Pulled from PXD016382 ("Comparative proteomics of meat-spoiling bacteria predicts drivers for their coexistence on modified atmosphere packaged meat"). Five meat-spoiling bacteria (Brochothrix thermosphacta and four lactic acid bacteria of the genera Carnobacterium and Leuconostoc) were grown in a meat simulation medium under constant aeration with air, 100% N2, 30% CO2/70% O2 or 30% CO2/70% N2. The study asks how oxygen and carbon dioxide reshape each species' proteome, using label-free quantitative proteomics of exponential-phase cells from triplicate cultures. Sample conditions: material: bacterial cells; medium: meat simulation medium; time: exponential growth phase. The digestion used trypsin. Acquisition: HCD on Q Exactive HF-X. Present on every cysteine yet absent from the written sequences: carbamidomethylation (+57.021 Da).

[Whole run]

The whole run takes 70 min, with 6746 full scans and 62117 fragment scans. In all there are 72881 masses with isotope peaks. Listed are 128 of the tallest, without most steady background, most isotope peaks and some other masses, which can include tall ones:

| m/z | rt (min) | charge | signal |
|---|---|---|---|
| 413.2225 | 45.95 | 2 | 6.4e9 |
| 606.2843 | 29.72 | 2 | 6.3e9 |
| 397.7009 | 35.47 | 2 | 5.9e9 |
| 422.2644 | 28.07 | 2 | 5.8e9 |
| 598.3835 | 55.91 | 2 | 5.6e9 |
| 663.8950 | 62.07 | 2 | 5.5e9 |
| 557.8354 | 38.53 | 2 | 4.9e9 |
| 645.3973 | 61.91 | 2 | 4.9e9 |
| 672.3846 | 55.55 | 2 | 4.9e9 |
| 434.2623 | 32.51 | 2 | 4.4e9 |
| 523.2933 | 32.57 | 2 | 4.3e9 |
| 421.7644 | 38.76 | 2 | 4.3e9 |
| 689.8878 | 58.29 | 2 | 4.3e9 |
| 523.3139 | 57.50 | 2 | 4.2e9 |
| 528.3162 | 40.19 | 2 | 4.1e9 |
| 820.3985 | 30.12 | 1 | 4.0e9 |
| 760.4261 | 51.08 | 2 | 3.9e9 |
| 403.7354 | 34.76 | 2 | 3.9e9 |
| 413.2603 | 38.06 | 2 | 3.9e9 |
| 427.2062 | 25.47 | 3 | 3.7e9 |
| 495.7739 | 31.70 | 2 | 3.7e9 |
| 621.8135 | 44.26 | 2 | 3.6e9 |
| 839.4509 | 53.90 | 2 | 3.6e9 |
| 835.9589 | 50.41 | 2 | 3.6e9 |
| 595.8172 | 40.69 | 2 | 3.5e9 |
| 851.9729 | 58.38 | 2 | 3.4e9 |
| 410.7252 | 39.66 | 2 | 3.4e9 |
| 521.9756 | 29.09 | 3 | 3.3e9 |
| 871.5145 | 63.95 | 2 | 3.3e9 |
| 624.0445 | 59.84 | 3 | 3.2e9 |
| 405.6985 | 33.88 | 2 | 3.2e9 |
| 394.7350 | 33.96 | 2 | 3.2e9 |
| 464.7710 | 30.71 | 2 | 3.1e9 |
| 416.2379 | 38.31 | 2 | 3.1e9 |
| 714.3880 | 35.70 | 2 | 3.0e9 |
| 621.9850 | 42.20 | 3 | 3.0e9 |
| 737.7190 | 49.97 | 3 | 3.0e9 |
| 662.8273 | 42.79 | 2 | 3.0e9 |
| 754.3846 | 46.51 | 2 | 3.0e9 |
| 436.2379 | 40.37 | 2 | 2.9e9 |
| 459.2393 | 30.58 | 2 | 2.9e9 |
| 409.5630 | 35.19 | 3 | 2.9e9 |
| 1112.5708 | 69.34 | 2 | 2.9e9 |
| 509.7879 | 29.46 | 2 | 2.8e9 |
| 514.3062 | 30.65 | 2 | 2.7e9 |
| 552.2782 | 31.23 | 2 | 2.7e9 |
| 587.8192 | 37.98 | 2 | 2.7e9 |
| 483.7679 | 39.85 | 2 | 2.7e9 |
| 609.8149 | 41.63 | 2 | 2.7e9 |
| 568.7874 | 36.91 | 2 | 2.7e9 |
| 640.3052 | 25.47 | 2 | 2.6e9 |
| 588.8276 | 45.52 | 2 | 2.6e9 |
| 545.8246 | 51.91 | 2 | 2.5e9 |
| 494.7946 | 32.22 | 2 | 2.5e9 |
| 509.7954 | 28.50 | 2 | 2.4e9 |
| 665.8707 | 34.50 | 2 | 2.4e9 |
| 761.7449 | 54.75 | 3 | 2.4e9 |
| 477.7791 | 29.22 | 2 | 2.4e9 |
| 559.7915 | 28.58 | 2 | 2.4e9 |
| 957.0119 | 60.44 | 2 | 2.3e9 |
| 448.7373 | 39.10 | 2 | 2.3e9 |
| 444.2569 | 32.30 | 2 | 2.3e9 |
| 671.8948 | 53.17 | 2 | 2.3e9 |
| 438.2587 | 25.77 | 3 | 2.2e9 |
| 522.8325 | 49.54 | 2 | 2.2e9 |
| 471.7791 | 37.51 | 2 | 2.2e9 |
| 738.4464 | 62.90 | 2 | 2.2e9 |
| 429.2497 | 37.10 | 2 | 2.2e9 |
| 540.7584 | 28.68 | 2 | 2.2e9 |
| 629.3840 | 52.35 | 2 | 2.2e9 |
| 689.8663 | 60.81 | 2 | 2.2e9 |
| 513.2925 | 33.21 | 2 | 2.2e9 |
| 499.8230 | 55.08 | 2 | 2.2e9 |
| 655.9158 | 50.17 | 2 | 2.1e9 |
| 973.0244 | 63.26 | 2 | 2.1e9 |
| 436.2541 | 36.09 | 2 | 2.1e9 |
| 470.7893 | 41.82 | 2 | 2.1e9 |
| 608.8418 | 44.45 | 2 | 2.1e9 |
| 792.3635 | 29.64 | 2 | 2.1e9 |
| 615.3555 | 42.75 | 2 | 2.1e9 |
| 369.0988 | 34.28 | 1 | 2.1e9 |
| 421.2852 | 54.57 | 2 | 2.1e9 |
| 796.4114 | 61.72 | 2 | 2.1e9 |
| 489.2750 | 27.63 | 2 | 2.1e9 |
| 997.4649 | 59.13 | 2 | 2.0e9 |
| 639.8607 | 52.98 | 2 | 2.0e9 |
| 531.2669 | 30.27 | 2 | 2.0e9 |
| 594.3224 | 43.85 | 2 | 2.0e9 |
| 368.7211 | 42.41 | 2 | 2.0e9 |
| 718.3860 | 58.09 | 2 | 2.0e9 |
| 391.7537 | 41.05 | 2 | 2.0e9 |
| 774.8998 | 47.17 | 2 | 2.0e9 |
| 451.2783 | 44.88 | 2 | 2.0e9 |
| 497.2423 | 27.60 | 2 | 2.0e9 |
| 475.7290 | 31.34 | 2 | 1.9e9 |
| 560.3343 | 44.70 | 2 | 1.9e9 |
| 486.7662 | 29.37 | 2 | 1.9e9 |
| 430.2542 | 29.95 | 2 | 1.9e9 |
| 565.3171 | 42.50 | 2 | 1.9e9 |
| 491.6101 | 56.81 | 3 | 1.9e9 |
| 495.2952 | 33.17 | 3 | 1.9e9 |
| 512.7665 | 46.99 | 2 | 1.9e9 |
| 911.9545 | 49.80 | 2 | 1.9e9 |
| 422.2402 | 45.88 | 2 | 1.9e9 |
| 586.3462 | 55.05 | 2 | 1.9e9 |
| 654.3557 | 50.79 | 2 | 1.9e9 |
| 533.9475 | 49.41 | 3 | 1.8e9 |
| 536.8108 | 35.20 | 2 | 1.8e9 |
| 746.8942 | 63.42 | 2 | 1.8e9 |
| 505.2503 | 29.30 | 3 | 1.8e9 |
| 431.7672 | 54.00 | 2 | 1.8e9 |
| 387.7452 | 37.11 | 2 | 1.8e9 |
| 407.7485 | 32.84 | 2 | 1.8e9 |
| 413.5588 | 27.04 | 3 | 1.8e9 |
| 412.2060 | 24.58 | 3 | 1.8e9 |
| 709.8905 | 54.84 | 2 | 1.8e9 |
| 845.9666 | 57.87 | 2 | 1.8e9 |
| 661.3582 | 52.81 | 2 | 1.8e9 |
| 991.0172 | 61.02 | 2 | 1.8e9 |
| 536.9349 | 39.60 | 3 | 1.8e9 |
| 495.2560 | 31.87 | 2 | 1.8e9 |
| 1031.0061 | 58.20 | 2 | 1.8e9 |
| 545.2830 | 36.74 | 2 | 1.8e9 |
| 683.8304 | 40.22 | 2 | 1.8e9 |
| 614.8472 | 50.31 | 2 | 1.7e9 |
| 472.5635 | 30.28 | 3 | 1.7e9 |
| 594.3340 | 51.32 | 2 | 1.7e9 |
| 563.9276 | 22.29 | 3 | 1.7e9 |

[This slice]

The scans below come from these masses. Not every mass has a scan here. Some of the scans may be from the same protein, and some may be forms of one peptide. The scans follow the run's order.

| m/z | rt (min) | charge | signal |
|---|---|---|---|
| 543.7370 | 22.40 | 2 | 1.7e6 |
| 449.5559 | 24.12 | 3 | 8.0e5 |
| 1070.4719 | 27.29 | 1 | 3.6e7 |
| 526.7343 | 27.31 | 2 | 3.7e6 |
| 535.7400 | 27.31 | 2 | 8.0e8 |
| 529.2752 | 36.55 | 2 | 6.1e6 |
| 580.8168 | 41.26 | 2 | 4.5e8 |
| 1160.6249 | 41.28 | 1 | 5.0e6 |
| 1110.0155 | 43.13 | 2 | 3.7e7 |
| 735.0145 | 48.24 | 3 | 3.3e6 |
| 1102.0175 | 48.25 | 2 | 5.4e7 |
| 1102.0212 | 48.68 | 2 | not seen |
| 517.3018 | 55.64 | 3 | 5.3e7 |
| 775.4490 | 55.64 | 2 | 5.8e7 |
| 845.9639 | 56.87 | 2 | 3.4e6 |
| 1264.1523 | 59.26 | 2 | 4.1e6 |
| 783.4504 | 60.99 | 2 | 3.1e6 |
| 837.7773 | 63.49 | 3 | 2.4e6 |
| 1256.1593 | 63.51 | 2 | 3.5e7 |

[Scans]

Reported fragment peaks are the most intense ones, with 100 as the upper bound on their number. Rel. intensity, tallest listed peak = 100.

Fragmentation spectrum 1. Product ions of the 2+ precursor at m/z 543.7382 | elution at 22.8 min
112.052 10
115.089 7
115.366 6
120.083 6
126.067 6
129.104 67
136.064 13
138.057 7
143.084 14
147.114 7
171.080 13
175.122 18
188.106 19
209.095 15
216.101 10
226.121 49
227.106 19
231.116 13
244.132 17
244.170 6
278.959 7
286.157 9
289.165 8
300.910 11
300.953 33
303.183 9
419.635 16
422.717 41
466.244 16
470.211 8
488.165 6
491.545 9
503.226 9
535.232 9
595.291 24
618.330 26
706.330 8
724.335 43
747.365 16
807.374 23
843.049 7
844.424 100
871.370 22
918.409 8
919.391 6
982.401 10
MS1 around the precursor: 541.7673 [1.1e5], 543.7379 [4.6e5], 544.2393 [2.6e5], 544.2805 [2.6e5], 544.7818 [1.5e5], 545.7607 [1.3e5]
Peak annotations: 724.34 [y(5)] | 595.29 [y(4)] | 807.37 [y(6)-CH4SO] | 871.37 [y(6)] | 188.11 [a(2)] | 175.12 [y(1)] | 466.24 [y(3)] | 216.10 [b(2)] | 535.23 [p-NH3 2+] | 286.16 [y(2)-NH3] | 303.18 [y(2)] | 706.33 [y(5)-H2O]
What it could be:
1) NTM[Oxidation]EEYQR, probability 99%

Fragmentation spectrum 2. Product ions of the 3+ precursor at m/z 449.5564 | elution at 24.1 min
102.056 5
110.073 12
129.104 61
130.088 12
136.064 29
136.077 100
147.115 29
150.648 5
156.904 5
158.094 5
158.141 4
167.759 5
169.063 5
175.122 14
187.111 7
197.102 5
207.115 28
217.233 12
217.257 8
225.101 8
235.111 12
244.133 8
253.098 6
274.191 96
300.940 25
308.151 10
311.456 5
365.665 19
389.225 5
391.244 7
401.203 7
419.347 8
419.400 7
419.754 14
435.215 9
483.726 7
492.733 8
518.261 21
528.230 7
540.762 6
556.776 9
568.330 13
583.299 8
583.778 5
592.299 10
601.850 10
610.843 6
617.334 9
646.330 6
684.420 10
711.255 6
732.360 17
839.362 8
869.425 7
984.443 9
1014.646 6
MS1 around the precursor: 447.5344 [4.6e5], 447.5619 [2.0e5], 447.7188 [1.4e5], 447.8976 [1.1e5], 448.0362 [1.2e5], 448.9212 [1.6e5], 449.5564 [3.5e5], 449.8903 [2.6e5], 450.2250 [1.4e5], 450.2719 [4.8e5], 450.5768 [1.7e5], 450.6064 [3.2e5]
Peak annotations: 136.08 [immonium Y] | 274.19 [y(2)] | 207.12 [a(2)] | 518.26 [y(4)] | 365.67 [b(6) 2+] | 732.36 [y(6)] | 175.12 [y(1)] | 235.11 [b(2)] | 110.07 [immonium H] | 592.30 [y(10) 2+] | 308.15 [b(5) 2+] | 984.44 [y(8)] | 435.22 [y(7) 2+] | 617.33 [y(5)] | 556.78 [y(9) 2+] | 583.30 [y(10)-H2O 2+] | 492.73 [y(8) 2+] | 225.10 [internal N[Deamidated]H-CO] | 244.13 [internal KN[Deamidated]] | 483.73 [y(8)-H2O 2+] | 869.43 [y(7)] | 528.23 [b(9)-H2O 2+] | 253.10 [internal N[Deamidated]H] | 583.78 [y(10)-NH3 2+] | 389.23 [y(3)] | 102.06 [immonium E] | 158.09 [y(1)-NH3]
What it could be:
1) YAKN[Deamidated]HDVEDVR, probability 99%

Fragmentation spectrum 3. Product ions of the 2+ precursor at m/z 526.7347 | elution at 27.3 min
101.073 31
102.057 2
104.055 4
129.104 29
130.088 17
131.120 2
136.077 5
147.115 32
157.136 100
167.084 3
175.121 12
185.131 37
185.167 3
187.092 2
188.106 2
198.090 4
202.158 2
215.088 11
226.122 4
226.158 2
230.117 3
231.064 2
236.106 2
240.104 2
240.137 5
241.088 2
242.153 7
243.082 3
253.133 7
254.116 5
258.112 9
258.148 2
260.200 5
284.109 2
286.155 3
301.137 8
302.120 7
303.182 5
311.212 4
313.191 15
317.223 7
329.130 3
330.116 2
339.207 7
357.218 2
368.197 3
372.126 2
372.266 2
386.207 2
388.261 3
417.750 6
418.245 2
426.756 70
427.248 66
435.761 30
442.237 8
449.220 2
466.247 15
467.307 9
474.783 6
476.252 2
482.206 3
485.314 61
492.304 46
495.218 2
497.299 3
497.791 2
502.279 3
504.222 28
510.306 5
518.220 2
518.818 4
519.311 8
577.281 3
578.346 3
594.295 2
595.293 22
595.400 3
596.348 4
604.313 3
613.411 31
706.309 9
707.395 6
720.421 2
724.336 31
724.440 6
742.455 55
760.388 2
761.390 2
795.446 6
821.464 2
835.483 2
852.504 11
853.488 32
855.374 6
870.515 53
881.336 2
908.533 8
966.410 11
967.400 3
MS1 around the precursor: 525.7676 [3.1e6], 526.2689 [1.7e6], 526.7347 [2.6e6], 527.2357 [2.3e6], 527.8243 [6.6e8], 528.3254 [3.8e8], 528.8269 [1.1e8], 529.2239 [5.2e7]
Peak annotations: 101.07 [immonium Q] | 724.34 [y(5)] | 595.29 [y(4)] | 466.25 [y(3)] | 175.12 [y(1)] | 301.14 [a(3)] | 855.37 [y(6)] | 303.18 [y(2)] | 136.08 [immonium Y] | 198.09 [b(2)] | 104.06 [immonium M] | 286.16 [y(2)-NH3] | 577.28 [y(4)-H2O] | 329.13 [b(3)] | 102.06 [immonium E] | 518.22 [p-NH3 2+] | 449.22 [y(3)-NH3]
What it could be:
1) NT[Dehydrated]MEEYQR, probability 40%
2) something unlisted, probability 60%

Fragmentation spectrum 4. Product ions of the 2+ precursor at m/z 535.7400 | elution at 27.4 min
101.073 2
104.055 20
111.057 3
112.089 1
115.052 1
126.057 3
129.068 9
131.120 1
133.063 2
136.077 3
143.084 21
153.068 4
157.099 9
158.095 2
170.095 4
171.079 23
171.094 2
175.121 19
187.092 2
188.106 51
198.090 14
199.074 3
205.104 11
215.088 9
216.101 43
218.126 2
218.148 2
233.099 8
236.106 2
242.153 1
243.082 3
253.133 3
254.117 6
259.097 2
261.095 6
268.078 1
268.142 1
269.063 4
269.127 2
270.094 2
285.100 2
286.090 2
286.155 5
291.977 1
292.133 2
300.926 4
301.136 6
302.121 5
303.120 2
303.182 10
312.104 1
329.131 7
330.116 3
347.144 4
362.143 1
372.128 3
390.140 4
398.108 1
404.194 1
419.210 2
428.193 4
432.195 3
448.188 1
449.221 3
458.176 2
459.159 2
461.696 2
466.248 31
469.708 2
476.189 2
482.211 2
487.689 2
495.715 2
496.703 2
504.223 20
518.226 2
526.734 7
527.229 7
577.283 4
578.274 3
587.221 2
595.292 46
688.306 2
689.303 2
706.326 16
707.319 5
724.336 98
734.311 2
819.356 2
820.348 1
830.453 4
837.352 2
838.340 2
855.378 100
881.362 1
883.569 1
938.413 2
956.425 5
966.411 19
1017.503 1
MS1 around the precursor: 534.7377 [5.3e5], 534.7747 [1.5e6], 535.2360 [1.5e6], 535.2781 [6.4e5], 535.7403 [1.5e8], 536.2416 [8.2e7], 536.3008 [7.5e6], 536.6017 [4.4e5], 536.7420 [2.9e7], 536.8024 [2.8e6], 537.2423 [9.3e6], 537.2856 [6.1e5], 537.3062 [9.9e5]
Relative to scan 1, this peptide measures about 16.00 Da lighter. The peaks in common include scan 1's b(2), y(1), y(2), y(3), y(4) and y(5). Shifted by that mass: that scan's y(6) to 855.38.
Peak annotations: 855.38 [y(6)] | 724.34 [y(5)] | 188.11 [a(2)] | 595.29 [y(4)] | 216.10 [b(2)] | 466.25 [y(3)] | 104.06 [immonium M] | 175.12 [y(1)] | 706.33 [y(5)-H2O] | 198.09 [b(2)-H2O] | 205.10 [internal TM-CO] | 303.18 [y(2)] | 215.09 [internal TM-H2O] | 233.10 [internal TM] | 527.23 [p-NH3 2+] | 526.73 [p-H2O 2+] | 329.13 [b(3)-H2O] | 261.10 [internal ME] | 956.43 [y(7)] | 286.16 [y(2)-NH3] | 428.19 [y(6) 2+] | 347.14 [b(3)] | 390.14 [internal MEE] | 577.28 [y(4)-H2O] | 243.08 [internal ME-H2O] | 199.07 [b(2)-NH3] | 136.08 [immonium Y] | 449.22 [y(3)-NH3] | 372.13 [internal MEE-H2O] | 330.12 [b(3)-NH3] | 292.13 [internal YQ] | 458.18 [b(4)-H2O] | 938.41 [y(7)-H2O] | 476.19 [b(4)] | 158.10 [y(1)-NH3] | 469.71 [y(7)-H2O 2+] | 101.07 [immonium Q] | 459.16 [b(4)-NH3] | 259.10 [internal EE] | 587.22 [b(5)-H2O] | 362.14 [internal TME] | 112.09 [immonium R-NH3]
What it could be:
1) NTMEEYQR, probability 99%

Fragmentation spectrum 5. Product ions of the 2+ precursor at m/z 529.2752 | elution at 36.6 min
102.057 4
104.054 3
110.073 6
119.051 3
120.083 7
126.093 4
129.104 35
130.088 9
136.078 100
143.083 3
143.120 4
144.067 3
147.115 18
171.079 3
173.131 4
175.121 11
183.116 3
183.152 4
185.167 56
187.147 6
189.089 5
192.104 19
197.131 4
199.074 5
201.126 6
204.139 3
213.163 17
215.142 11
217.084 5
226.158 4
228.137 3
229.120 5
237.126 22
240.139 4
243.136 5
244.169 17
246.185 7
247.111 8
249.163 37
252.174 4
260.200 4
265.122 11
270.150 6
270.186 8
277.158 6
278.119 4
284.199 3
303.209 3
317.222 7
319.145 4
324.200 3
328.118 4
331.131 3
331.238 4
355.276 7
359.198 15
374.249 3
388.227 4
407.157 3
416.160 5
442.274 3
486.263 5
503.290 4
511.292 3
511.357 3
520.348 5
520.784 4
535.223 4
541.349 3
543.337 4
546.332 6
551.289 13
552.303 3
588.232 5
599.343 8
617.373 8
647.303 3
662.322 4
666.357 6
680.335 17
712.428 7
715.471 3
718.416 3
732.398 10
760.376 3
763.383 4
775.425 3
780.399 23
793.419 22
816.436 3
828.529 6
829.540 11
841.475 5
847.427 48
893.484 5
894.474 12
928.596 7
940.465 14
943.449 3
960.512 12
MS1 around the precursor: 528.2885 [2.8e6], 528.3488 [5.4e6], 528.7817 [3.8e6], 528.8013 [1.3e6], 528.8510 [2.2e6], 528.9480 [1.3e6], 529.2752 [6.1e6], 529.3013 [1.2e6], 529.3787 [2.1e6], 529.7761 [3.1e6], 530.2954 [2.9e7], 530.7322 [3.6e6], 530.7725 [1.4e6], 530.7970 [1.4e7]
Peak annotations: 136.08 [immonium Y] | 129.10 [y(1)-H2O] | 793.42 [y(7)] | 237.13 [a(2)] | 147.12 [y(1)] | 244.17 [y(2)] | 680.34 [y(6)] | 551.29 [y(5)] | 894.47 [y(8)] | 265.12 [b(2)] | 130.09 [y(1)-NH3] | 247.11 [b(2)-H2O] | 226.16 [y(2)-H2O] | 102.06 [immonium E] | 662.32 [y(6)-H2O] | 388.23 [y(4)]
What it could be:
1) YTIEYGSPK, probability 90%
Looks chimeric with: YLNYEQVK/2 at m/z 528.78, with 246.19 [y(2)] | 277.16 [b(2)] | 503.29 [y(4)] | 666.36 [y(5)] | 780.40 [y(6)] | 893.48 [y(7)]

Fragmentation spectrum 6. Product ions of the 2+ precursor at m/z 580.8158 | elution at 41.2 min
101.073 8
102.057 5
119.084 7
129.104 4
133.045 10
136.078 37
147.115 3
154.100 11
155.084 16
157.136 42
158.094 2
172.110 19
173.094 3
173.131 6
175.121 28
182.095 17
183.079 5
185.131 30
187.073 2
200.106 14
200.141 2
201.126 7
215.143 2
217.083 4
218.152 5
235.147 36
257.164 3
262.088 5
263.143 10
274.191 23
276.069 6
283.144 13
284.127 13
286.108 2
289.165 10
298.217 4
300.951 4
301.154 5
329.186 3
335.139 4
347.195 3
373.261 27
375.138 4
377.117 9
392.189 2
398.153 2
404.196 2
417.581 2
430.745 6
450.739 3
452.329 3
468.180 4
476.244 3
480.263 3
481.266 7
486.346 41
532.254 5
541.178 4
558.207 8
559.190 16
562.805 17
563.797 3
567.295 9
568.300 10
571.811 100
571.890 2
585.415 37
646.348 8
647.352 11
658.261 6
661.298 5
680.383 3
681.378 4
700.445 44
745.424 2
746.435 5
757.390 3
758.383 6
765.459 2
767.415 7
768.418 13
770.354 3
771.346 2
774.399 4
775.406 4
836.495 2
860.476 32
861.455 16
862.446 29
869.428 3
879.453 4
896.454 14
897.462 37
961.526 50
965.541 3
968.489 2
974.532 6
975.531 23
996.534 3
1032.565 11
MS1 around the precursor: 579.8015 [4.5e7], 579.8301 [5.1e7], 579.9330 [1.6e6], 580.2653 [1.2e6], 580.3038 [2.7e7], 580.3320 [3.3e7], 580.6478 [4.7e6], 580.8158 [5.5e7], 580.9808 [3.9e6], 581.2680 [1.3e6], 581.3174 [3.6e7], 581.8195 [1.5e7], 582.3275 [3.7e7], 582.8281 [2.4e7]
Peak annotations: 571.81 [p-H2O 2+] | 961.53 [y(8)] | 700.45 [y(6)] | 486.35 [y(4)] | 585.42 [y(5)] | 860.48 [y(7)] | 175.12 [y(1)] | 373.26 [y(3)] | 274.19 [y(2)] | 172.11 [a(2)] | 182.10 [b(2)-H2O] | 559.19 [b(5)-NH3] | 155.08 [internal AT-H2O] | 200.11 [b(2)] | 284.13 [b(3)-NH3] | 283.14 [b(3)-H2O] | 1032.57 [y(9)] | 133.05 [immonium C(cam)] | 377.12 [internal TCD] | 101.07 [a(1)] | 558.21 [b(5)-H2O] | 481.27 [y(8) 2+] | 276.07 [internal CD] | 658.26 [b(6)-NH3] | 430.75 [y(7) 2+] | 262.09 [internal TC] | 183.08 [b(2)-NH3] | 301.15 [b(3)] | 375.14 [internal CDV] | 770.35 [b(7)-H2O] | 257.16 [y(2)-NH3] | 173.09 [internal AT] | 869.43 [b(8)-H2O] | 158.09 [y(1)-NH3] | 771.35 [b(7)-NH3]
What it could be:
1) QATCDVLVVR, probability 99%
Looks chimeric with: AILSQGLEEAK/2 at m/z 579.83, with 147.12 [y(1)] | 185.13 [b(2)] | 218.15 [y(2)] | 298.22 [b(3)] | 347.20 [y(3)] | 476.24 [y(4)] | 646.35 [y(6)] | 974.53 [y(9)]

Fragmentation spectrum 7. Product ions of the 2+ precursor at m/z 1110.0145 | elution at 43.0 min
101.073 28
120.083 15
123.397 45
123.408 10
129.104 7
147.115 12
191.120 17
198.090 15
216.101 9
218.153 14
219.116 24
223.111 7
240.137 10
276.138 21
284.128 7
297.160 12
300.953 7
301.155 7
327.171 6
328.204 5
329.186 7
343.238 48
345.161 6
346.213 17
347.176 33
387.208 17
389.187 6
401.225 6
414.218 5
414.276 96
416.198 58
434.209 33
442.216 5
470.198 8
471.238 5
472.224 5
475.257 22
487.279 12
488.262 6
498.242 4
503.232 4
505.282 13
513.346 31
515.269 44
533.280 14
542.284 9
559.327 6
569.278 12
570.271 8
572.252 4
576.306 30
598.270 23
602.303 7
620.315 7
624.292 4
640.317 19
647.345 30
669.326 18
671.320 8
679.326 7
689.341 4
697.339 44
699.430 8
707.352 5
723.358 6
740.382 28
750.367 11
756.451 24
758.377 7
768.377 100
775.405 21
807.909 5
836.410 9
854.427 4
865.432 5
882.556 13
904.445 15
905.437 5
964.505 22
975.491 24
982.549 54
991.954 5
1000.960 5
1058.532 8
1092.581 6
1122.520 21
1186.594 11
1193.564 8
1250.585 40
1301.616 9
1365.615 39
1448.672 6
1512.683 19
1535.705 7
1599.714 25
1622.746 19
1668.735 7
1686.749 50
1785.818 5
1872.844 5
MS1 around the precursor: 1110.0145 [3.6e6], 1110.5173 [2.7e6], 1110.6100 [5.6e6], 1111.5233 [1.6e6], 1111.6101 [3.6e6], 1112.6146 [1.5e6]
Peak annotations: 416.20 [b(4)-H2O] | 1686.75 [y(16)] | 515.27 [b(5)-H2O] | 1250.59 [y(12)] | 1365.62 [y(13)] | 347.18 [b(3)] | 434.21 [b(4)] | 576.31 [y(5)] | 647.35 [y(6)] | 101.07 [immonium Q] | 1599.71 [y(15)] | 975.49 [y(9)] | 219.12 [b(2)] | 475.26 [y(4)] | 775.41 [y(7)] | 276.14 [internal FQ] | 1122.52 [y(10)] | 1512.68 [y(14)] | 1622.75 [y(16)-CH4SO] | 346.21 [y(3)] | 191.12 [a(2)] | 904.45 [y(8)] | 198.09 [internal QS-H2O] | 120.08 [immonium F] | 218.15 [y(2)] | 533.28 [b(5)] | 505.28 [a(5)] | 147.12 [y(1)] | 216.10 [internal QS] | 1301.62 [y(13)-CH4SO] | 836.41 [b(8)-H2O] | 1193.56 [y(11)] | 1058.53 [y(10)-CH4SO] | 758.38 [y(7)-NH3] | 602.30 [b(6)-H2O] | 301.16 [internal QAT] | 620.32 [b(6)] | 1668.74 [y(16)-H2O] | 329.19 [y(3)-NH3] | 129.10 [y(1)-H2O] | 328.20 [y(3)-H2O] | 1872.84 [y(18)] | 1785.82 [y(17)] | 1000.96 [y(19) 2+] | 707.35 [b(7)] | 991.95 [y(19)-H2O 2+] | 689.34 [b(7)-H2O]
What it could be:
1) AFQSVSSFDGAM[Oxidation]AEQATEQAK, probability 99%

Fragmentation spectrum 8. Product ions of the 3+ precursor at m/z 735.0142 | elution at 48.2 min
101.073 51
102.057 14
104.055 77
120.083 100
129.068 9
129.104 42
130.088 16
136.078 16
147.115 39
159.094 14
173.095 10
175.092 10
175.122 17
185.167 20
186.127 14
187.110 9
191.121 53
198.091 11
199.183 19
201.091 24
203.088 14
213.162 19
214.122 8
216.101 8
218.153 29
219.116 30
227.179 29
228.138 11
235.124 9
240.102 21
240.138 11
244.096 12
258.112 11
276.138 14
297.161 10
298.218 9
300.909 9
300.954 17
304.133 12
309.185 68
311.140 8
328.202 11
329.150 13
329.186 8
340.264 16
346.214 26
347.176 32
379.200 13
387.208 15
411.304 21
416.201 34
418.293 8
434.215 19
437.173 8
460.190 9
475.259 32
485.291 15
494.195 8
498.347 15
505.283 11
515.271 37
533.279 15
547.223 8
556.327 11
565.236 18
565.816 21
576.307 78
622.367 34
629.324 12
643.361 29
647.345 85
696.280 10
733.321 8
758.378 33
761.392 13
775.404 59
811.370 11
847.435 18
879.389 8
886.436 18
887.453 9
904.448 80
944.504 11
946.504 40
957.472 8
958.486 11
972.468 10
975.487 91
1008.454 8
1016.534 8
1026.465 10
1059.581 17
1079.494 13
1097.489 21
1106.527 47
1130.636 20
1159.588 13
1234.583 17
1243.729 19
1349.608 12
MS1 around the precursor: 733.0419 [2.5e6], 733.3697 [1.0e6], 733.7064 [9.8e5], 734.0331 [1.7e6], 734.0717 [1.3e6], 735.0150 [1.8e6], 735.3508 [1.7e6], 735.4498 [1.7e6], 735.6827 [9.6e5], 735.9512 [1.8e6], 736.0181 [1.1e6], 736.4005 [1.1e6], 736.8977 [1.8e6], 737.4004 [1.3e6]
Relative to scan 7, this peptide measures about 15.99 Da lighter. Shared peaks include scan 7's y(2), y(3), y(4), y(5), y(6), y(7), y(8) and y(9). Moved by the same mass: that scan's y(10) to 1106.53, y(12) to 1234.58, y(13) to 1349.61.
Peak annotations: 120.08 [immonium F] | 975.49 [y(9)] | 647.35 [y(6)] | 904.45 [y(8)] | 576.31 [y(5)] | 104.06 [immonium M] | 775.40 [y(7)] | 191.12 [a(2)] | 101.07 [immonium Q] | 1106.53 [y(10)] | 129.10 [y(1)-H2O] | 147.12 [y(1)] | 515.27 [b(5)-H2O] | 416.20 [b(4)-H2O] | 758.38 [y(7)-NH3] | 475.26 [y(4)] | 347.18 [b(3)] | 219.12 [b(2)] | 218.15 [y(2)] | 346.21 [y(3)] | 201.09 [internal AE] | 240.10 [internal EQ-H2O] | 886.44 [y(8)-H2O] | 1234.58 [y(12)] | 130.09 [y(1)-NH3] | 533.28 [b(5)] | 276.14 [internal FQ] | 203.09 [internal AM] | 102.06 [immonium E] | 1079.49 [b(11)-H2O] | 329.15 [internal AEQ] | 379.20 [y(7)-H2O 2+] | 1349.61 [y(13)] | 244.10 [internal DGA] | 258.11 [internal EQ] | 198.09 [internal QS-H2O] | 505.28 [a(5)] | 328.20 [y(3)-H2O] | 1026.47 [b(10)] | 175.09 [internal AM-CO] | 173.10 [internal AT] | 460.19 [internal MAEQ] | 187.11 [internal SV] | 129.07 [internal GA] | 957.47 [y(9)-H2O] | 329.19 [y(3)-NH3] | 216.10 [internal QS] | 437.17 [internal SSFD] | 311.14 [internal AEQ-H2O] | 1008.45 [b(10)-H2O]
What it could be:
1) AFQSVSSFDGAMAEQATEQAK, probability 99%
Looks chimeric with: LILAIVQDKDSVR/2 at m/z 735.45, with 175.12 [y(1)] | 227.18 [b(2)] | 340.26 [b(3)] | 411.30 [b(4)] | 847.44 [y(7)] | 946.50 [y(8)] | 1130.64 [y(10)]

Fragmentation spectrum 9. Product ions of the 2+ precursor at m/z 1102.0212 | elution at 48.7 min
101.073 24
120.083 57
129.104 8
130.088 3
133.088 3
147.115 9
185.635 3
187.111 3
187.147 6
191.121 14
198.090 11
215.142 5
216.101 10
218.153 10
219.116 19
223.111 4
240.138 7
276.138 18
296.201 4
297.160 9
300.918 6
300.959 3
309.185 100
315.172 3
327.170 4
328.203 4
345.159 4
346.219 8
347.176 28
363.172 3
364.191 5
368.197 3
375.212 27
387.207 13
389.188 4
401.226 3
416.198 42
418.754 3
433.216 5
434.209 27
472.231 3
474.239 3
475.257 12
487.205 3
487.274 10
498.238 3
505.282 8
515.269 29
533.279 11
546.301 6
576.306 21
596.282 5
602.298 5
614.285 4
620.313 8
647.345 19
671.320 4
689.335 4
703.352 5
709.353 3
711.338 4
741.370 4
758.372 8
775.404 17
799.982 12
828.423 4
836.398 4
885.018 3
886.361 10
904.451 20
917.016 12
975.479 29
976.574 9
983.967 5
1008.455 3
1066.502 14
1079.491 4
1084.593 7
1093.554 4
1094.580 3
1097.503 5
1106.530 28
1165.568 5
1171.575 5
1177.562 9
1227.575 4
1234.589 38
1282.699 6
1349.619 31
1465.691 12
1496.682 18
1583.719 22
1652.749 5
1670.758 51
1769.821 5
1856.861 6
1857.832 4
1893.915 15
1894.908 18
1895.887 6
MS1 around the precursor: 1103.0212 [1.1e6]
The same neutral mass as scan 8, in a different charge state and at about the same time. The peaks in common include scan 8's y(5), y(6), y(7), y(8), y(9), y(10), y(12) and y(13).
Peak annotations: 120.08 [immonium F] | 1670.76 [y(16)] | 416.20 [b(4)-H2O] | 1234.59 [y(12)] | 1349.62 [y(13)] | 975.48 [y(9)] | 515.27 [b(5)-H2O] | 347.18 [b(3)] | 1106.53 [y(10)] | 434.21 [b(4)] | 101.07 [immonium Q] | 1583.72 [y(15)] | 576.31 [y(5)] | 904.45 [y(8)] | 647.35 [y(6)] | 219.12 [b(2)] | 276.14 [internal FQ] | 1496.68 [y(14)] | 775.40 [y(7)] | 191.12 [a(2)] | 1066.50 [y(20) 2+] | 475.26 [y(4)] | 533.28 [b(5)] | 198.09 [internal QS-H2O] | 216.10 [internal QS] | 218.15 [y(2)] | 297.16 [internal QSV-H2O] | 147.12 [y(1)] | 1177.56 [y(11)] | 505.28 [a(5)] | 758.37 [y(7)-NH3] | 129.10 [y(1)-H2O] | 620.31 [b(6)] | 1856.86 [y(18)] | 1652.75 [y(16)-H2O] | 1769.82 [y(17)] | 602.30 [b(6)-H2O] | 1097.50 [b(11)] | 345.16 [internal FQS-H2O] | 836.40 [b(8)-H2O] | 689.34 [b(7)-H2O] | 328.20 [y(3)-H2O] | 1857.83 [b(18)] | 1079.49 [b(11)-H2O] | 315.17 [internal QSV] | 363.17 [internal FQS] | 130.09 [y(1)-NH3] | 1008.46 [b(10)-H2O] | 187.11 [internal SV]
What it could be:
1) AFQSVSSFDGAMAEQATEQAK, probability 99%

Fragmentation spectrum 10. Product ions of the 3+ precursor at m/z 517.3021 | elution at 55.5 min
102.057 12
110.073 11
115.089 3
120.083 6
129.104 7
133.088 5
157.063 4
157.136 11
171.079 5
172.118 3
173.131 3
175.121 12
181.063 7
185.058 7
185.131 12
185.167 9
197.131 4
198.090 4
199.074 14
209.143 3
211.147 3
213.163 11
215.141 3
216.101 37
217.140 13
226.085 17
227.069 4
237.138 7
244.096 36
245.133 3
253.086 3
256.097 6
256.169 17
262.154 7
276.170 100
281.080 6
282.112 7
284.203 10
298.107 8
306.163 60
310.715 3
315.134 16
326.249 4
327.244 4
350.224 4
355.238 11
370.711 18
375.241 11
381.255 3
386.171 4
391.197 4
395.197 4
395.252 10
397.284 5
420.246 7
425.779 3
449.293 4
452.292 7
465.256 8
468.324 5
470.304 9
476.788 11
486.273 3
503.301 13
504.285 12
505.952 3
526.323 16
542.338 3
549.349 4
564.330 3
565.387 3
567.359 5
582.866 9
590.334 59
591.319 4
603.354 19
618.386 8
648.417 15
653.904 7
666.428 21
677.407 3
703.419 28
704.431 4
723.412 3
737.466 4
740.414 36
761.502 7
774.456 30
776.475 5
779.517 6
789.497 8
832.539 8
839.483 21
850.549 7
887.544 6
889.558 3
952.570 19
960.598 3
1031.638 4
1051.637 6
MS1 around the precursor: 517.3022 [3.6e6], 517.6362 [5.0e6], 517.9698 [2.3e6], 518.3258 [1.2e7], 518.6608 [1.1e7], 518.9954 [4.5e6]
Peak annotations: 276.17 [y(2)] | 216.10 [a(2)] | 244.10 [b(2)] | 740.41 [y(6)] | 839.48 [y(7)] | 603.35 [y(5)] | 952.57 [y(8)] | 370.71 [y(6) 2+] | 226.09 [b(2)-H2O] | 256.17 [internal AAL] | 315.13 [b(3)] | 526.32 [y(9) 2+] | 185.13 [internal AL] | 504.29 [y(4)] | 102.06 [immonium E] | 175.12 [y(1)] | 157.14 [internal AL-CO] | 355.24 [internal AALV] | 110.07 [immonium H] | 476.79 [y(8) 2+] | 213.16 [internal LV] | 284.20 [internal ALV] | 185.17 [internal LV-CO] | 582.87 [y(10) 2+] | 618.39 [y(11) 2+] | 298.11 [b(3)-NH3] | 653.90 [y(12) 2+] | 420.25 [y(7) 2+] | 237.14 [internal VH] | 1051.64 [y(9)] | 397.28 [internal ALVL] | 449.29 [internal VLVH] | 350.22 [internal LVH] | 391.20 [y(3)] | 227.07 [b(2)-NH3] | 386.17 [b(4)] | 326.25 [internal LVL] | 486.27 [y(4)-H2O] | 209.14 [internal VH-CO]
What it could be:
1) NEAALVLVHVIDTR, probability 99%

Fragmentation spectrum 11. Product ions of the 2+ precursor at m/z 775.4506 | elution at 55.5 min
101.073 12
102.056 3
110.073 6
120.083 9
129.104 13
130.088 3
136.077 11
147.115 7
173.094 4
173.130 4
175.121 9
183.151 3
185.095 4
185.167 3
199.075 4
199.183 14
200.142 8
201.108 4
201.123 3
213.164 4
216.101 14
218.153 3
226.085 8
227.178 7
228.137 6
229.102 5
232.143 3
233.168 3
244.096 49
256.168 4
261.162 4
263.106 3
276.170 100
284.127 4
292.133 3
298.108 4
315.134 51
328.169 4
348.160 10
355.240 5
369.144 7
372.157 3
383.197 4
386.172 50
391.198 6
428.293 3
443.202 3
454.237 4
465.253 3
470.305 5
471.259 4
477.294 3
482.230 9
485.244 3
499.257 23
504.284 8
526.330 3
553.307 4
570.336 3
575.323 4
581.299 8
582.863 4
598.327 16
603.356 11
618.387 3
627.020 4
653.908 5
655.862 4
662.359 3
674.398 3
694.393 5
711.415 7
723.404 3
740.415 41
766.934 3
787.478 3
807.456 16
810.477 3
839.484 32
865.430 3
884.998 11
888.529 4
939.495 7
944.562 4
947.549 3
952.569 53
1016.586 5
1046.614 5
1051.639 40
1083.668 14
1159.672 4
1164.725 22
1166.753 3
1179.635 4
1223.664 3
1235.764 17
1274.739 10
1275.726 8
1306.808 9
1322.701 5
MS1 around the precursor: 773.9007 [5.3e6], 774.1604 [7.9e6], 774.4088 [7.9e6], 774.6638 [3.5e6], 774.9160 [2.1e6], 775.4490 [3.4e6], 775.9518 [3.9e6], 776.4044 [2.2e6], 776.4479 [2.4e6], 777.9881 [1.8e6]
The same neutral mass as scan 10, in a different charge state and at about the same time. Recurring here: scan 10's y(5), y(6), y(7), y(8), y(9), y(10) 2+, y(11) 2+ and y(12) 2+.
Peak annotations: 276.17 [y(2)] | 952.57 [y(8)] | 315.13 [b(3)] | 386.17 [b(4)] | 244.10 [b(2)] | 740.42 [y(6)] | 1051.64 [y(9)] | 839.48 [y(7)] | 499.26 [b(5)] | 1164.73 [y(10)] | 1235.76 [y(11)] | 598.33 [b(6)] | 216.10 [a(2)] | 603.36 [y(5)] | 1274.74 [b(12)] | 482.23 [b(5)-NH3] | 175.12 [y(1)] | 1306.81 [y(12)] | 226.09 [b(2)-H2O] | 504.28 [y(4)] | 581.30 [b(6)-NH3] | 711.42 [b(7)] | 369.14 [b(4)-NH3] | 391.20 [y(3)] | 110.07 [immonium H] | 355.24 [internal AALV] | 694.39 [b(7)-NH3] | 653.91 [y(12) 2+] | 1046.61 [b(10)] | 471.26 [a(5)] | 298.11 [b(3)-NH3] | 256.17 [internal AAL] | 213.16 [internal LV] | 582.86 [y(10) 2+] | 947.55 [b(9)] | 618.39 [y(11) 2+] | 570.34 [a(6)] | 810.48 [b(8)] | 766.93 [p-NH3 2+] | 102.06 [immonium E] | 465.25 [internal HVID] | 185.17 [internal LV-CO]
What it could be:
1) NEAALVLVHVIDTR, probability 99%

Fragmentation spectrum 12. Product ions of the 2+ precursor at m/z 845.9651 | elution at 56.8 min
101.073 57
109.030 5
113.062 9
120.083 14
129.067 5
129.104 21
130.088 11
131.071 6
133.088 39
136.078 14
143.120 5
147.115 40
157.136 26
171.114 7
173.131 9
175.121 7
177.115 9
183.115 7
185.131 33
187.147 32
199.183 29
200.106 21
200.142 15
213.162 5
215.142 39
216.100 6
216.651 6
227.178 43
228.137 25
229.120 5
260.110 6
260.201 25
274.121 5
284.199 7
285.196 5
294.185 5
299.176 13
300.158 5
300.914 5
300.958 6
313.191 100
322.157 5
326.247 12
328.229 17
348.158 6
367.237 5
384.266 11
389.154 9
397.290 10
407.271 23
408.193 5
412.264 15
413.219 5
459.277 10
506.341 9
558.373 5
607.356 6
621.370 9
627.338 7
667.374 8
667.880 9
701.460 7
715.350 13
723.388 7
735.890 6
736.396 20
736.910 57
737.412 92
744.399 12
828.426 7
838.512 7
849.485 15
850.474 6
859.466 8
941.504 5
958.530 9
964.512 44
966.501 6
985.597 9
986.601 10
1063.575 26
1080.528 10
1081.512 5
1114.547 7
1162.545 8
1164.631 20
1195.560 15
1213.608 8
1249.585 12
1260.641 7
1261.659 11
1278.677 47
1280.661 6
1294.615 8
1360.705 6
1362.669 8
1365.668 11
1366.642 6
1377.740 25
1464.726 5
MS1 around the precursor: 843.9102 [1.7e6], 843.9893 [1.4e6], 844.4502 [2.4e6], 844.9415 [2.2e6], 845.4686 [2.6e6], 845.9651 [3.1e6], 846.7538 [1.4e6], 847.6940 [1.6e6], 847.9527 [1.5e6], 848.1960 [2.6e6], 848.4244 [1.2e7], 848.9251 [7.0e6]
Peak annotations: 227.18 [b(2)] | 147.12 [y(1)] | 199.18 [a(2)] | 129.10 [y(1)-H2O] | 1195.56 [y(11)] | 120.08 [immonium F] | 326.25 [b(3)] | 130.09 [y(1)-NH3] | 1365.67 [y(13)] | 397.29 [b(4)] | 1080.53 [y(10)] | 1294.62 [y(12)] | 1213.61 [b(12)] | 284.20 [internal LVA] | 607.36 [y(5)] | 1464.73 [y(14)] | 294.19 [y(2)]
What it could be:
1) ILVAVDGSEEAELAFK, probability 90%

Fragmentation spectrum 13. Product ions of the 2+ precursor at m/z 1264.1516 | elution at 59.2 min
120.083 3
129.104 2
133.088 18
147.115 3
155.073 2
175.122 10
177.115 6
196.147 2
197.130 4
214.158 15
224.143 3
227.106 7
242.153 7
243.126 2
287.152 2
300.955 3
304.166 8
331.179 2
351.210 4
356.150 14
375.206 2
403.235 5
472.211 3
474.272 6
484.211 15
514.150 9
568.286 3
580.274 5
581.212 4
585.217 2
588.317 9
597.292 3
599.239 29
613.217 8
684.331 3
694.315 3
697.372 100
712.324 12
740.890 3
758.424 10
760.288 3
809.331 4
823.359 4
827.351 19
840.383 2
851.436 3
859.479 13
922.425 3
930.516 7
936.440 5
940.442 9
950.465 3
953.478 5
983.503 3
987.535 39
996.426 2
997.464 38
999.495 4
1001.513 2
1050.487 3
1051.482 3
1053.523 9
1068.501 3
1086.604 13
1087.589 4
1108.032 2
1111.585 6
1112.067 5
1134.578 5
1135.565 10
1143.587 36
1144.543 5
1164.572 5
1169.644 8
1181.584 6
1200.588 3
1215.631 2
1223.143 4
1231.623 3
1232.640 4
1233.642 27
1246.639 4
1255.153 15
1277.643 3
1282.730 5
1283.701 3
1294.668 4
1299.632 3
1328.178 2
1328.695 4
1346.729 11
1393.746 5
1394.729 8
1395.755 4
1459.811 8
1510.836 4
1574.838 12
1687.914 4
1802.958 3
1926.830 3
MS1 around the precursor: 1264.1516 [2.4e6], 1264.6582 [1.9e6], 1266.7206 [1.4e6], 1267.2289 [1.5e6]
Peak annotations: 987.54 [y(10)] | 1143.59 [y(21) 2+] | 599.24 [internal PEEQD] | 1233.64 [y(12)] | 484.21 [internal PEEQ] | 214.16 [a(2)] | 1255.15 [p-H2O 2+] | 356.15 [internal PEE] | 1086.60 [y(11)] | 859.48 [y(8)] | 1574.84 [y(15)] | 712.32 [internal PEEQDI] | 1346.73 [y(13)] | 758.42 [y(7)] | 175.12 [y(1)] | 588.32 [y(5)] | 1169.64 [y(12)-CH4SO] | 304.17 [y(2)] | 1459.81 [y(14)] | 930.52 [y(9)] | 242.15 [b(2)] | 1111.59 [y(21)-CH4SO 2+] | 474.27 [y(4)] | 1181.58 [b(10)] | 580.27 [b(5)-NH3] | 1134.58 [y(21)-H2O 2+] | 936.44 [b(8)-NH3] | 1282.73 [y(13)-CH4SO] | 953.48 [b(8)] | 403.24 [y(3)] | 1510.84 [y(15)-CH4SO] | 823.36 [b(7)-NH3] | 1687.91 [y(16)] | 1294.67 [b(11)] | 1802.96 [y(17)] | 1051.48 [b(9)-NH3] | 1068.50 [b(9)] | 224.14 [b(2)-H2O] | 597.29 [b(5)] | 1277.64 [b(11)-NH3] | 1050.49 [b(9)-H2O] | 472.21 [internal QDID] | 840.38 [b(7)] | 1215.63 [y(12)-H2O]
What it could be:
1) QIPEEQDIDLIM[Oxidation]VGATGLNAVER, probability 99%

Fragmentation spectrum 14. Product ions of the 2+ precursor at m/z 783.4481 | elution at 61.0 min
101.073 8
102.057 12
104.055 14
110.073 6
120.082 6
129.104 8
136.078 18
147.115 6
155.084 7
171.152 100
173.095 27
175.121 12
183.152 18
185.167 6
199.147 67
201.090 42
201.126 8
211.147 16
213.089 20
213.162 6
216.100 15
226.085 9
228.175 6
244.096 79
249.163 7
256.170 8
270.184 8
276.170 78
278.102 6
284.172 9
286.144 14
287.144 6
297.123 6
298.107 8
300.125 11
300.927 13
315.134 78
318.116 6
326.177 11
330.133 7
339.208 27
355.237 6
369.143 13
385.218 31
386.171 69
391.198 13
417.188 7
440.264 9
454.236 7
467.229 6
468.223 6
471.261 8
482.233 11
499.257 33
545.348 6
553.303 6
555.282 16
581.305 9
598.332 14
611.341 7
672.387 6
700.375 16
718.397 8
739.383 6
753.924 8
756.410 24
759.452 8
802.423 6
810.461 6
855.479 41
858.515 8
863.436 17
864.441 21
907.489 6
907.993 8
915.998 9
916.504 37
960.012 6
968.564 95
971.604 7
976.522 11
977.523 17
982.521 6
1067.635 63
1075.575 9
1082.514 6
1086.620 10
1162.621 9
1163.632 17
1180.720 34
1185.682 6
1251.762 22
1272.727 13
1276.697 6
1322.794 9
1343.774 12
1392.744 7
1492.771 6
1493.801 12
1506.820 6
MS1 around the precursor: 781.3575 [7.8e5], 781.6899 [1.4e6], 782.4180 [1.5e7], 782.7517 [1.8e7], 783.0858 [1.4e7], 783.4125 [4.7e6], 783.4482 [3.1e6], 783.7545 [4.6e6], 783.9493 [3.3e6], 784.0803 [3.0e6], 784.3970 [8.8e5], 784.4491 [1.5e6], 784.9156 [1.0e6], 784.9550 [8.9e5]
Relative to scan 11, the neutral mass is about 15.99 Da heavier. Shared peaks include scan 11's b(2), b(3), b(4), b(5), b(6), y(1), y(2) and y(3). Shifted by that mass: that scan's y(6) to 756.41, y(7) to 855.48, y(8) to 968.56, y(9) to 1067.64, y(10) to 1180.72.
Peak annotations: 968.56 [y(8)] | 244.10 [b(2)] | 315.13 [b(3)] | 276.17 [y(2)] | 386.17 [b(4)] | 1067.64 [y(9)] | 201.09 [internal EA] | 855.48 [y(7)] | 1180.72 [y(10)] | 499.26 [b(5)] | 173.10 [internal EA-CO] | 756.41 [y(6)] | 1251.76 [y(11)] | 216.10 [a(2)] | 598.33 [b(6)] | 391.20 [y(3)] | 369.14 [b(4)-NH3] | 175.12 [y(1)] | 102.06 [immonium E] | 482.23 [b(5)-NH3] | 226.09 [b(2)-H2O] | 581.31 [b(6)-NH3] | 1322.79 [y(12)] | 298.11 [b(3)-NH3] | 471.26 [a(5)] | 256.17 [internal AAL] | 185.17 [internal LV-CO] | 110.07 [immonium H] | 355.24 [internal AALV] | 297.12 [b(3)-H2O] | 213.16 [internal LV] | 739.38 [y(6)-NH3]
What it could be:
1) NEAALVLVH[Oxidation]VIDTR, probability 70%
2) something unlisted, probability 30%

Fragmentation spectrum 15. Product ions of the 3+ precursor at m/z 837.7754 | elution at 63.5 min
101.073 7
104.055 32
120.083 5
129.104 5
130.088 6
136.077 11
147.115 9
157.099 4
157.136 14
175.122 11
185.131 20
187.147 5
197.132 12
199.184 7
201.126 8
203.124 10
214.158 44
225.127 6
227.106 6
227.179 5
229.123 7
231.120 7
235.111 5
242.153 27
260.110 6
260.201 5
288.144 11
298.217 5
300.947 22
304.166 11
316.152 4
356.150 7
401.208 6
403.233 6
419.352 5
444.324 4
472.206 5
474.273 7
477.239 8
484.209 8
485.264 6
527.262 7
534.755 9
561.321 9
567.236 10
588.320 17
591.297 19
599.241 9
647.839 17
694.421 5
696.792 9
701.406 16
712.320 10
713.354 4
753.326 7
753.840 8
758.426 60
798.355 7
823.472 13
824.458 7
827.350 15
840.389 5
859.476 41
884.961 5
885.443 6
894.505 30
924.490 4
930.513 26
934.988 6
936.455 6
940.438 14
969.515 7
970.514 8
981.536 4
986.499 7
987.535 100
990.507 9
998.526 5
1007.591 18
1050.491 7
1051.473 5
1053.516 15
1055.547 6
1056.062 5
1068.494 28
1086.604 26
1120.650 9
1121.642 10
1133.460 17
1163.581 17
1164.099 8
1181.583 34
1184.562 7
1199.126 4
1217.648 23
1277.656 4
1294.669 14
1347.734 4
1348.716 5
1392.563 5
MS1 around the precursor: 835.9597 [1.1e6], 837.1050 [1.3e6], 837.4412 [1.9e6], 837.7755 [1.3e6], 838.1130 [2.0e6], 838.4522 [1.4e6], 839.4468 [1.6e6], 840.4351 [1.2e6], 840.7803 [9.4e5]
Compared with scan 13, this peptide measures about 15.98 Da lighter. Shared peaks include scan 13's y(3), y(4), y(5), y(7), y(8), y(9), y(10) and y(11). Moved by the same mass: scan 13's y(12) to 1217.65.
Peak annotations: 987.54 [y(10)] | 758.43 [y(7)] | 214.16 [a(2)] | 859.48 [y(8)] | 1181.58 [b(10)] | 104.06 [immonium M] | 1068.49 [b(9)] | 242.15 [b(2)] | 1086.60 [y(11)] | 930.51 [y(9)] | 1217.65 [y(12)] | 1163.58 [b(10)-H2O] | 588.32 [y(5)] | 701.41 [y(6)] | 1294.67 [b(11)] | 175.12 [y(1)] | 288.14 [internal MVG] | 304.17 [y(2)] | 712.32 [internal PEEQDI] | 203.12 [internal MV-CO] | 599.24 [internal PEEQD] | 970.51 [y(10)-NH3] | 201.13 [internal DI-CO] | 484.21 [internal PEEQ] | 199.18 [internal LI-CO] | 474.27 [y(4)] | 101.07 [a(1)] | 969.52 [y(10)-H2O] | 231.12 [internal MV] | 356.15 [internal PEE] | 229.12 [internal DI] | 1050.49 [b(9)-H2O] | 227.11 [internal PE] | 485.26 [y(10)-H2O 2+] | 403.23 [y(3)] | 225.13 [b(2)-NH3] | 936.46 [b(8)-NH3] | 840.39 [b(7)] | 129.10 [internal VG-CO] | 1051.47 [b(9)-NH3] | 227.18 [internal LI] | 1277.66 [b(11)-NH3] | 157.10 [internal VG]
What it could be:
1) QIPEEQDIDLIMVGATGLNAVER, probability 99%

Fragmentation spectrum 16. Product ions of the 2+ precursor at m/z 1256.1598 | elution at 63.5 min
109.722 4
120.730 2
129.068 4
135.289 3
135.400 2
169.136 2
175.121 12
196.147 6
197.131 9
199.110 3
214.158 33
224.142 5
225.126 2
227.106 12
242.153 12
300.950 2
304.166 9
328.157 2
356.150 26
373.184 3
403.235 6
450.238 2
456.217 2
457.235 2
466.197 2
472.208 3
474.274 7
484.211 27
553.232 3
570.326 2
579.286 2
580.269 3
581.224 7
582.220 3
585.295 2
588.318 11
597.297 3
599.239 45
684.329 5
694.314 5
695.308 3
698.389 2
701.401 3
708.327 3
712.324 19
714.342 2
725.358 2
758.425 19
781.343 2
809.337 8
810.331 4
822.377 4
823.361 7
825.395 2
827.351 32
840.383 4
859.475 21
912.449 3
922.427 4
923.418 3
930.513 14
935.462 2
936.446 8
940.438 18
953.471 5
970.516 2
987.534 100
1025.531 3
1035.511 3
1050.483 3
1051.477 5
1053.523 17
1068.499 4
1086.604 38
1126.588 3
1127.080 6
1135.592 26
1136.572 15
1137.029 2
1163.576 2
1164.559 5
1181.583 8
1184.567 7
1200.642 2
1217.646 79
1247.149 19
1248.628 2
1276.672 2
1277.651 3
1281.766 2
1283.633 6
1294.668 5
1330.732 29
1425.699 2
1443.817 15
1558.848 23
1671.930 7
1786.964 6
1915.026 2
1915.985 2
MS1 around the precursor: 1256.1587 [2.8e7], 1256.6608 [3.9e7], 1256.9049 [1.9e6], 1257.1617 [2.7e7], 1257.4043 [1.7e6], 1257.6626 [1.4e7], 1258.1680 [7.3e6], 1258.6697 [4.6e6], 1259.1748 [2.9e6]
The same neutral mass as scan 15, in a different charge state and at about the same time. Recurring here: that scan's y(5), y(6), y(7), y(8), y(9), y(10), y(11) and y(12).
Peak annotations: 987.53 [y(10)] | 1217.65 [y(12)] | 599.24 [internal PEEQD] | 1086.60 [y(11)] | 214.16 [a(2)] | 1330.73 [y(13)] | 484.21 [internal PEEQ] | 1135.59 [y(21) 2+] | 356.15 [internal PEE] | 1558.85 [y(15)] | 859.48 [y(8)] | 1247.15 [p-H2O 2+] | 712.32 [internal PEEQDI] | 758.43 [y(7)] | 1443.82 [y(14)] | 930.51 [y(9)] | 227.11 [internal PE] | 242.15 [b(2)] | 175.12 [y(1)] | 588.32 [y(5)] | 304.17 [y(2)] | 936.45 [b(8)-NH3] | 1181.58 [b(10)] | 1671.93 [y(16)] | 823.36 [b(7)-NH3] | 474.27 [y(4)] | 1127.08 [y(21)-NH3 2+] | 1786.96 [y(17)] | 403.24 [y(3)] | 224.14 [b(2)-H2O] | 1164.56 [b(10)-NH3] | 1294.67 [b(11)] | 953.47 [b(8)] | 1051.48 [b(9)-NH3] | 129.07 [internal GA] | 1068.50 [b(9)] | 840.38 [b(7)] | 822.38 [b(7)-H2O] | 1126.59 [y(21)-H2O 2+] | 597.30 [b(5)] | 1050.48 [b(9)-H2O] | 472.21 [internal QDID] | 701.40 [y(6)] | 199.11 [internal PE-CO] | 1277.65 [b(11)-NH3] | 580.27 [b(5)-NH3] | 708.33 [b(6)-NH3] | 725.36 [b(6)] | 1163.58 [b(10)-H2O] | 970.52 [y(10)-NH3] | 579.29 [b(5)-H2O] | 935.46 [b(8)-H2O] | 450.24 [b(4)-H2O] | 1915.03 [y(18)] | 457.24 [internal DIDL] | 225.13 [b(2)-NH3]
What it could be:
1) QIPEEQDIDLIMVGATGLNAVER, probability 99%

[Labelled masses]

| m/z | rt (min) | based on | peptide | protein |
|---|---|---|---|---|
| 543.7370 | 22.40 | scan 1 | NTM[Oxidation]EEYQR | Universal stress protein (A0AAW8RC87) |
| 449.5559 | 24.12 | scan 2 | YAKN[Deamidated]HDVEDVR | Universal stress protein (A0AAW8RC87) |
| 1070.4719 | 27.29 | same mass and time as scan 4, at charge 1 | NTMEEYQR | Universal stress protein (A0AAW8RC87) |
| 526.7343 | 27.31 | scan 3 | NT[Dehydrated]MEEYQR (only a guess) | Universal stress protein (A0AAW8RC87), if the peptide is right |
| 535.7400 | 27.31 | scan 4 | NTMEEYQR | Universal stress protein (A0AAW8RC87) |
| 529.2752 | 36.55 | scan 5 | YTIEYGSPK | Universal stress protein (A0AAW8RC87) |
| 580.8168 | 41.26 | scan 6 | QATCDVLVVR | Universal stress protein (A0AAW8RC87) |
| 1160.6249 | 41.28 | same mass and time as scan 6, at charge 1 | QATCDVLVVR | Universal stress protein (A0AAW8RC87) |
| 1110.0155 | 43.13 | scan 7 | AFQSVSSFDGAM[Oxidation]AEQATEQAK | Universal stress protein (A0AAW8RC87) |
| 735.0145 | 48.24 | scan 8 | AFQSVSSFDGAMAEQATEQAK | Universal stress protein (A0AAW8RC87) |
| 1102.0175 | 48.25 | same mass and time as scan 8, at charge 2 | AFQSVSSFDGAMAEQATEQAK | Universal stress protein (A0AAW8RC87) |
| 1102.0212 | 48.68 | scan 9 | AFQSVSSFDGAMAEQATEQAK | Universal stress protein (A0AAW8RC87) |
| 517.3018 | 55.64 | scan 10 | NEAALVLVHVIDTR | Universal stress protein (A0AAW8RC87) |
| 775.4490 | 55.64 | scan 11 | NEAALVLVHVIDTR | Universal stress protein (A0AAW8RC87) |
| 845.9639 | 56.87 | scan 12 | ILVAVDGSEEAELAFK | Universal stress protein (A0AAW8RC87) |
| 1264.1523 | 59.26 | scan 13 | QIPEEQDIDLIM[Oxidation]VGATGLNAVER | Universal stress protein (A0AAW8RC87) |
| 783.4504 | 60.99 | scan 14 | NEAALVLVH[Oxidation]VIDTR (uncertain) | Universal stress protein (A0AAW8RC87), if the peptide is right |
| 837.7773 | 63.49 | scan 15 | QIPEEQDIDLIMVGATGLNAVER | Universal stress protein (A0AAW8RC87) |
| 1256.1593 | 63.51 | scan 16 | QIPEEQDIDLIMVGATGLNAVER | Universal stress protein (A0AAW8RC87) |

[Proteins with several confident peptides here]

- Scans 1, 2, 4, 5, 6, 7, 8, 9, 10, 11, 12, 13, 15 and 16: 8 peptides of Universal stress protein (MX635_04995, A0AAW8RC87). These scans cover residues 8-23, 32-94, 100-122 and 135-144 of its 157 residues. Scans 3 and 14 may belong here too.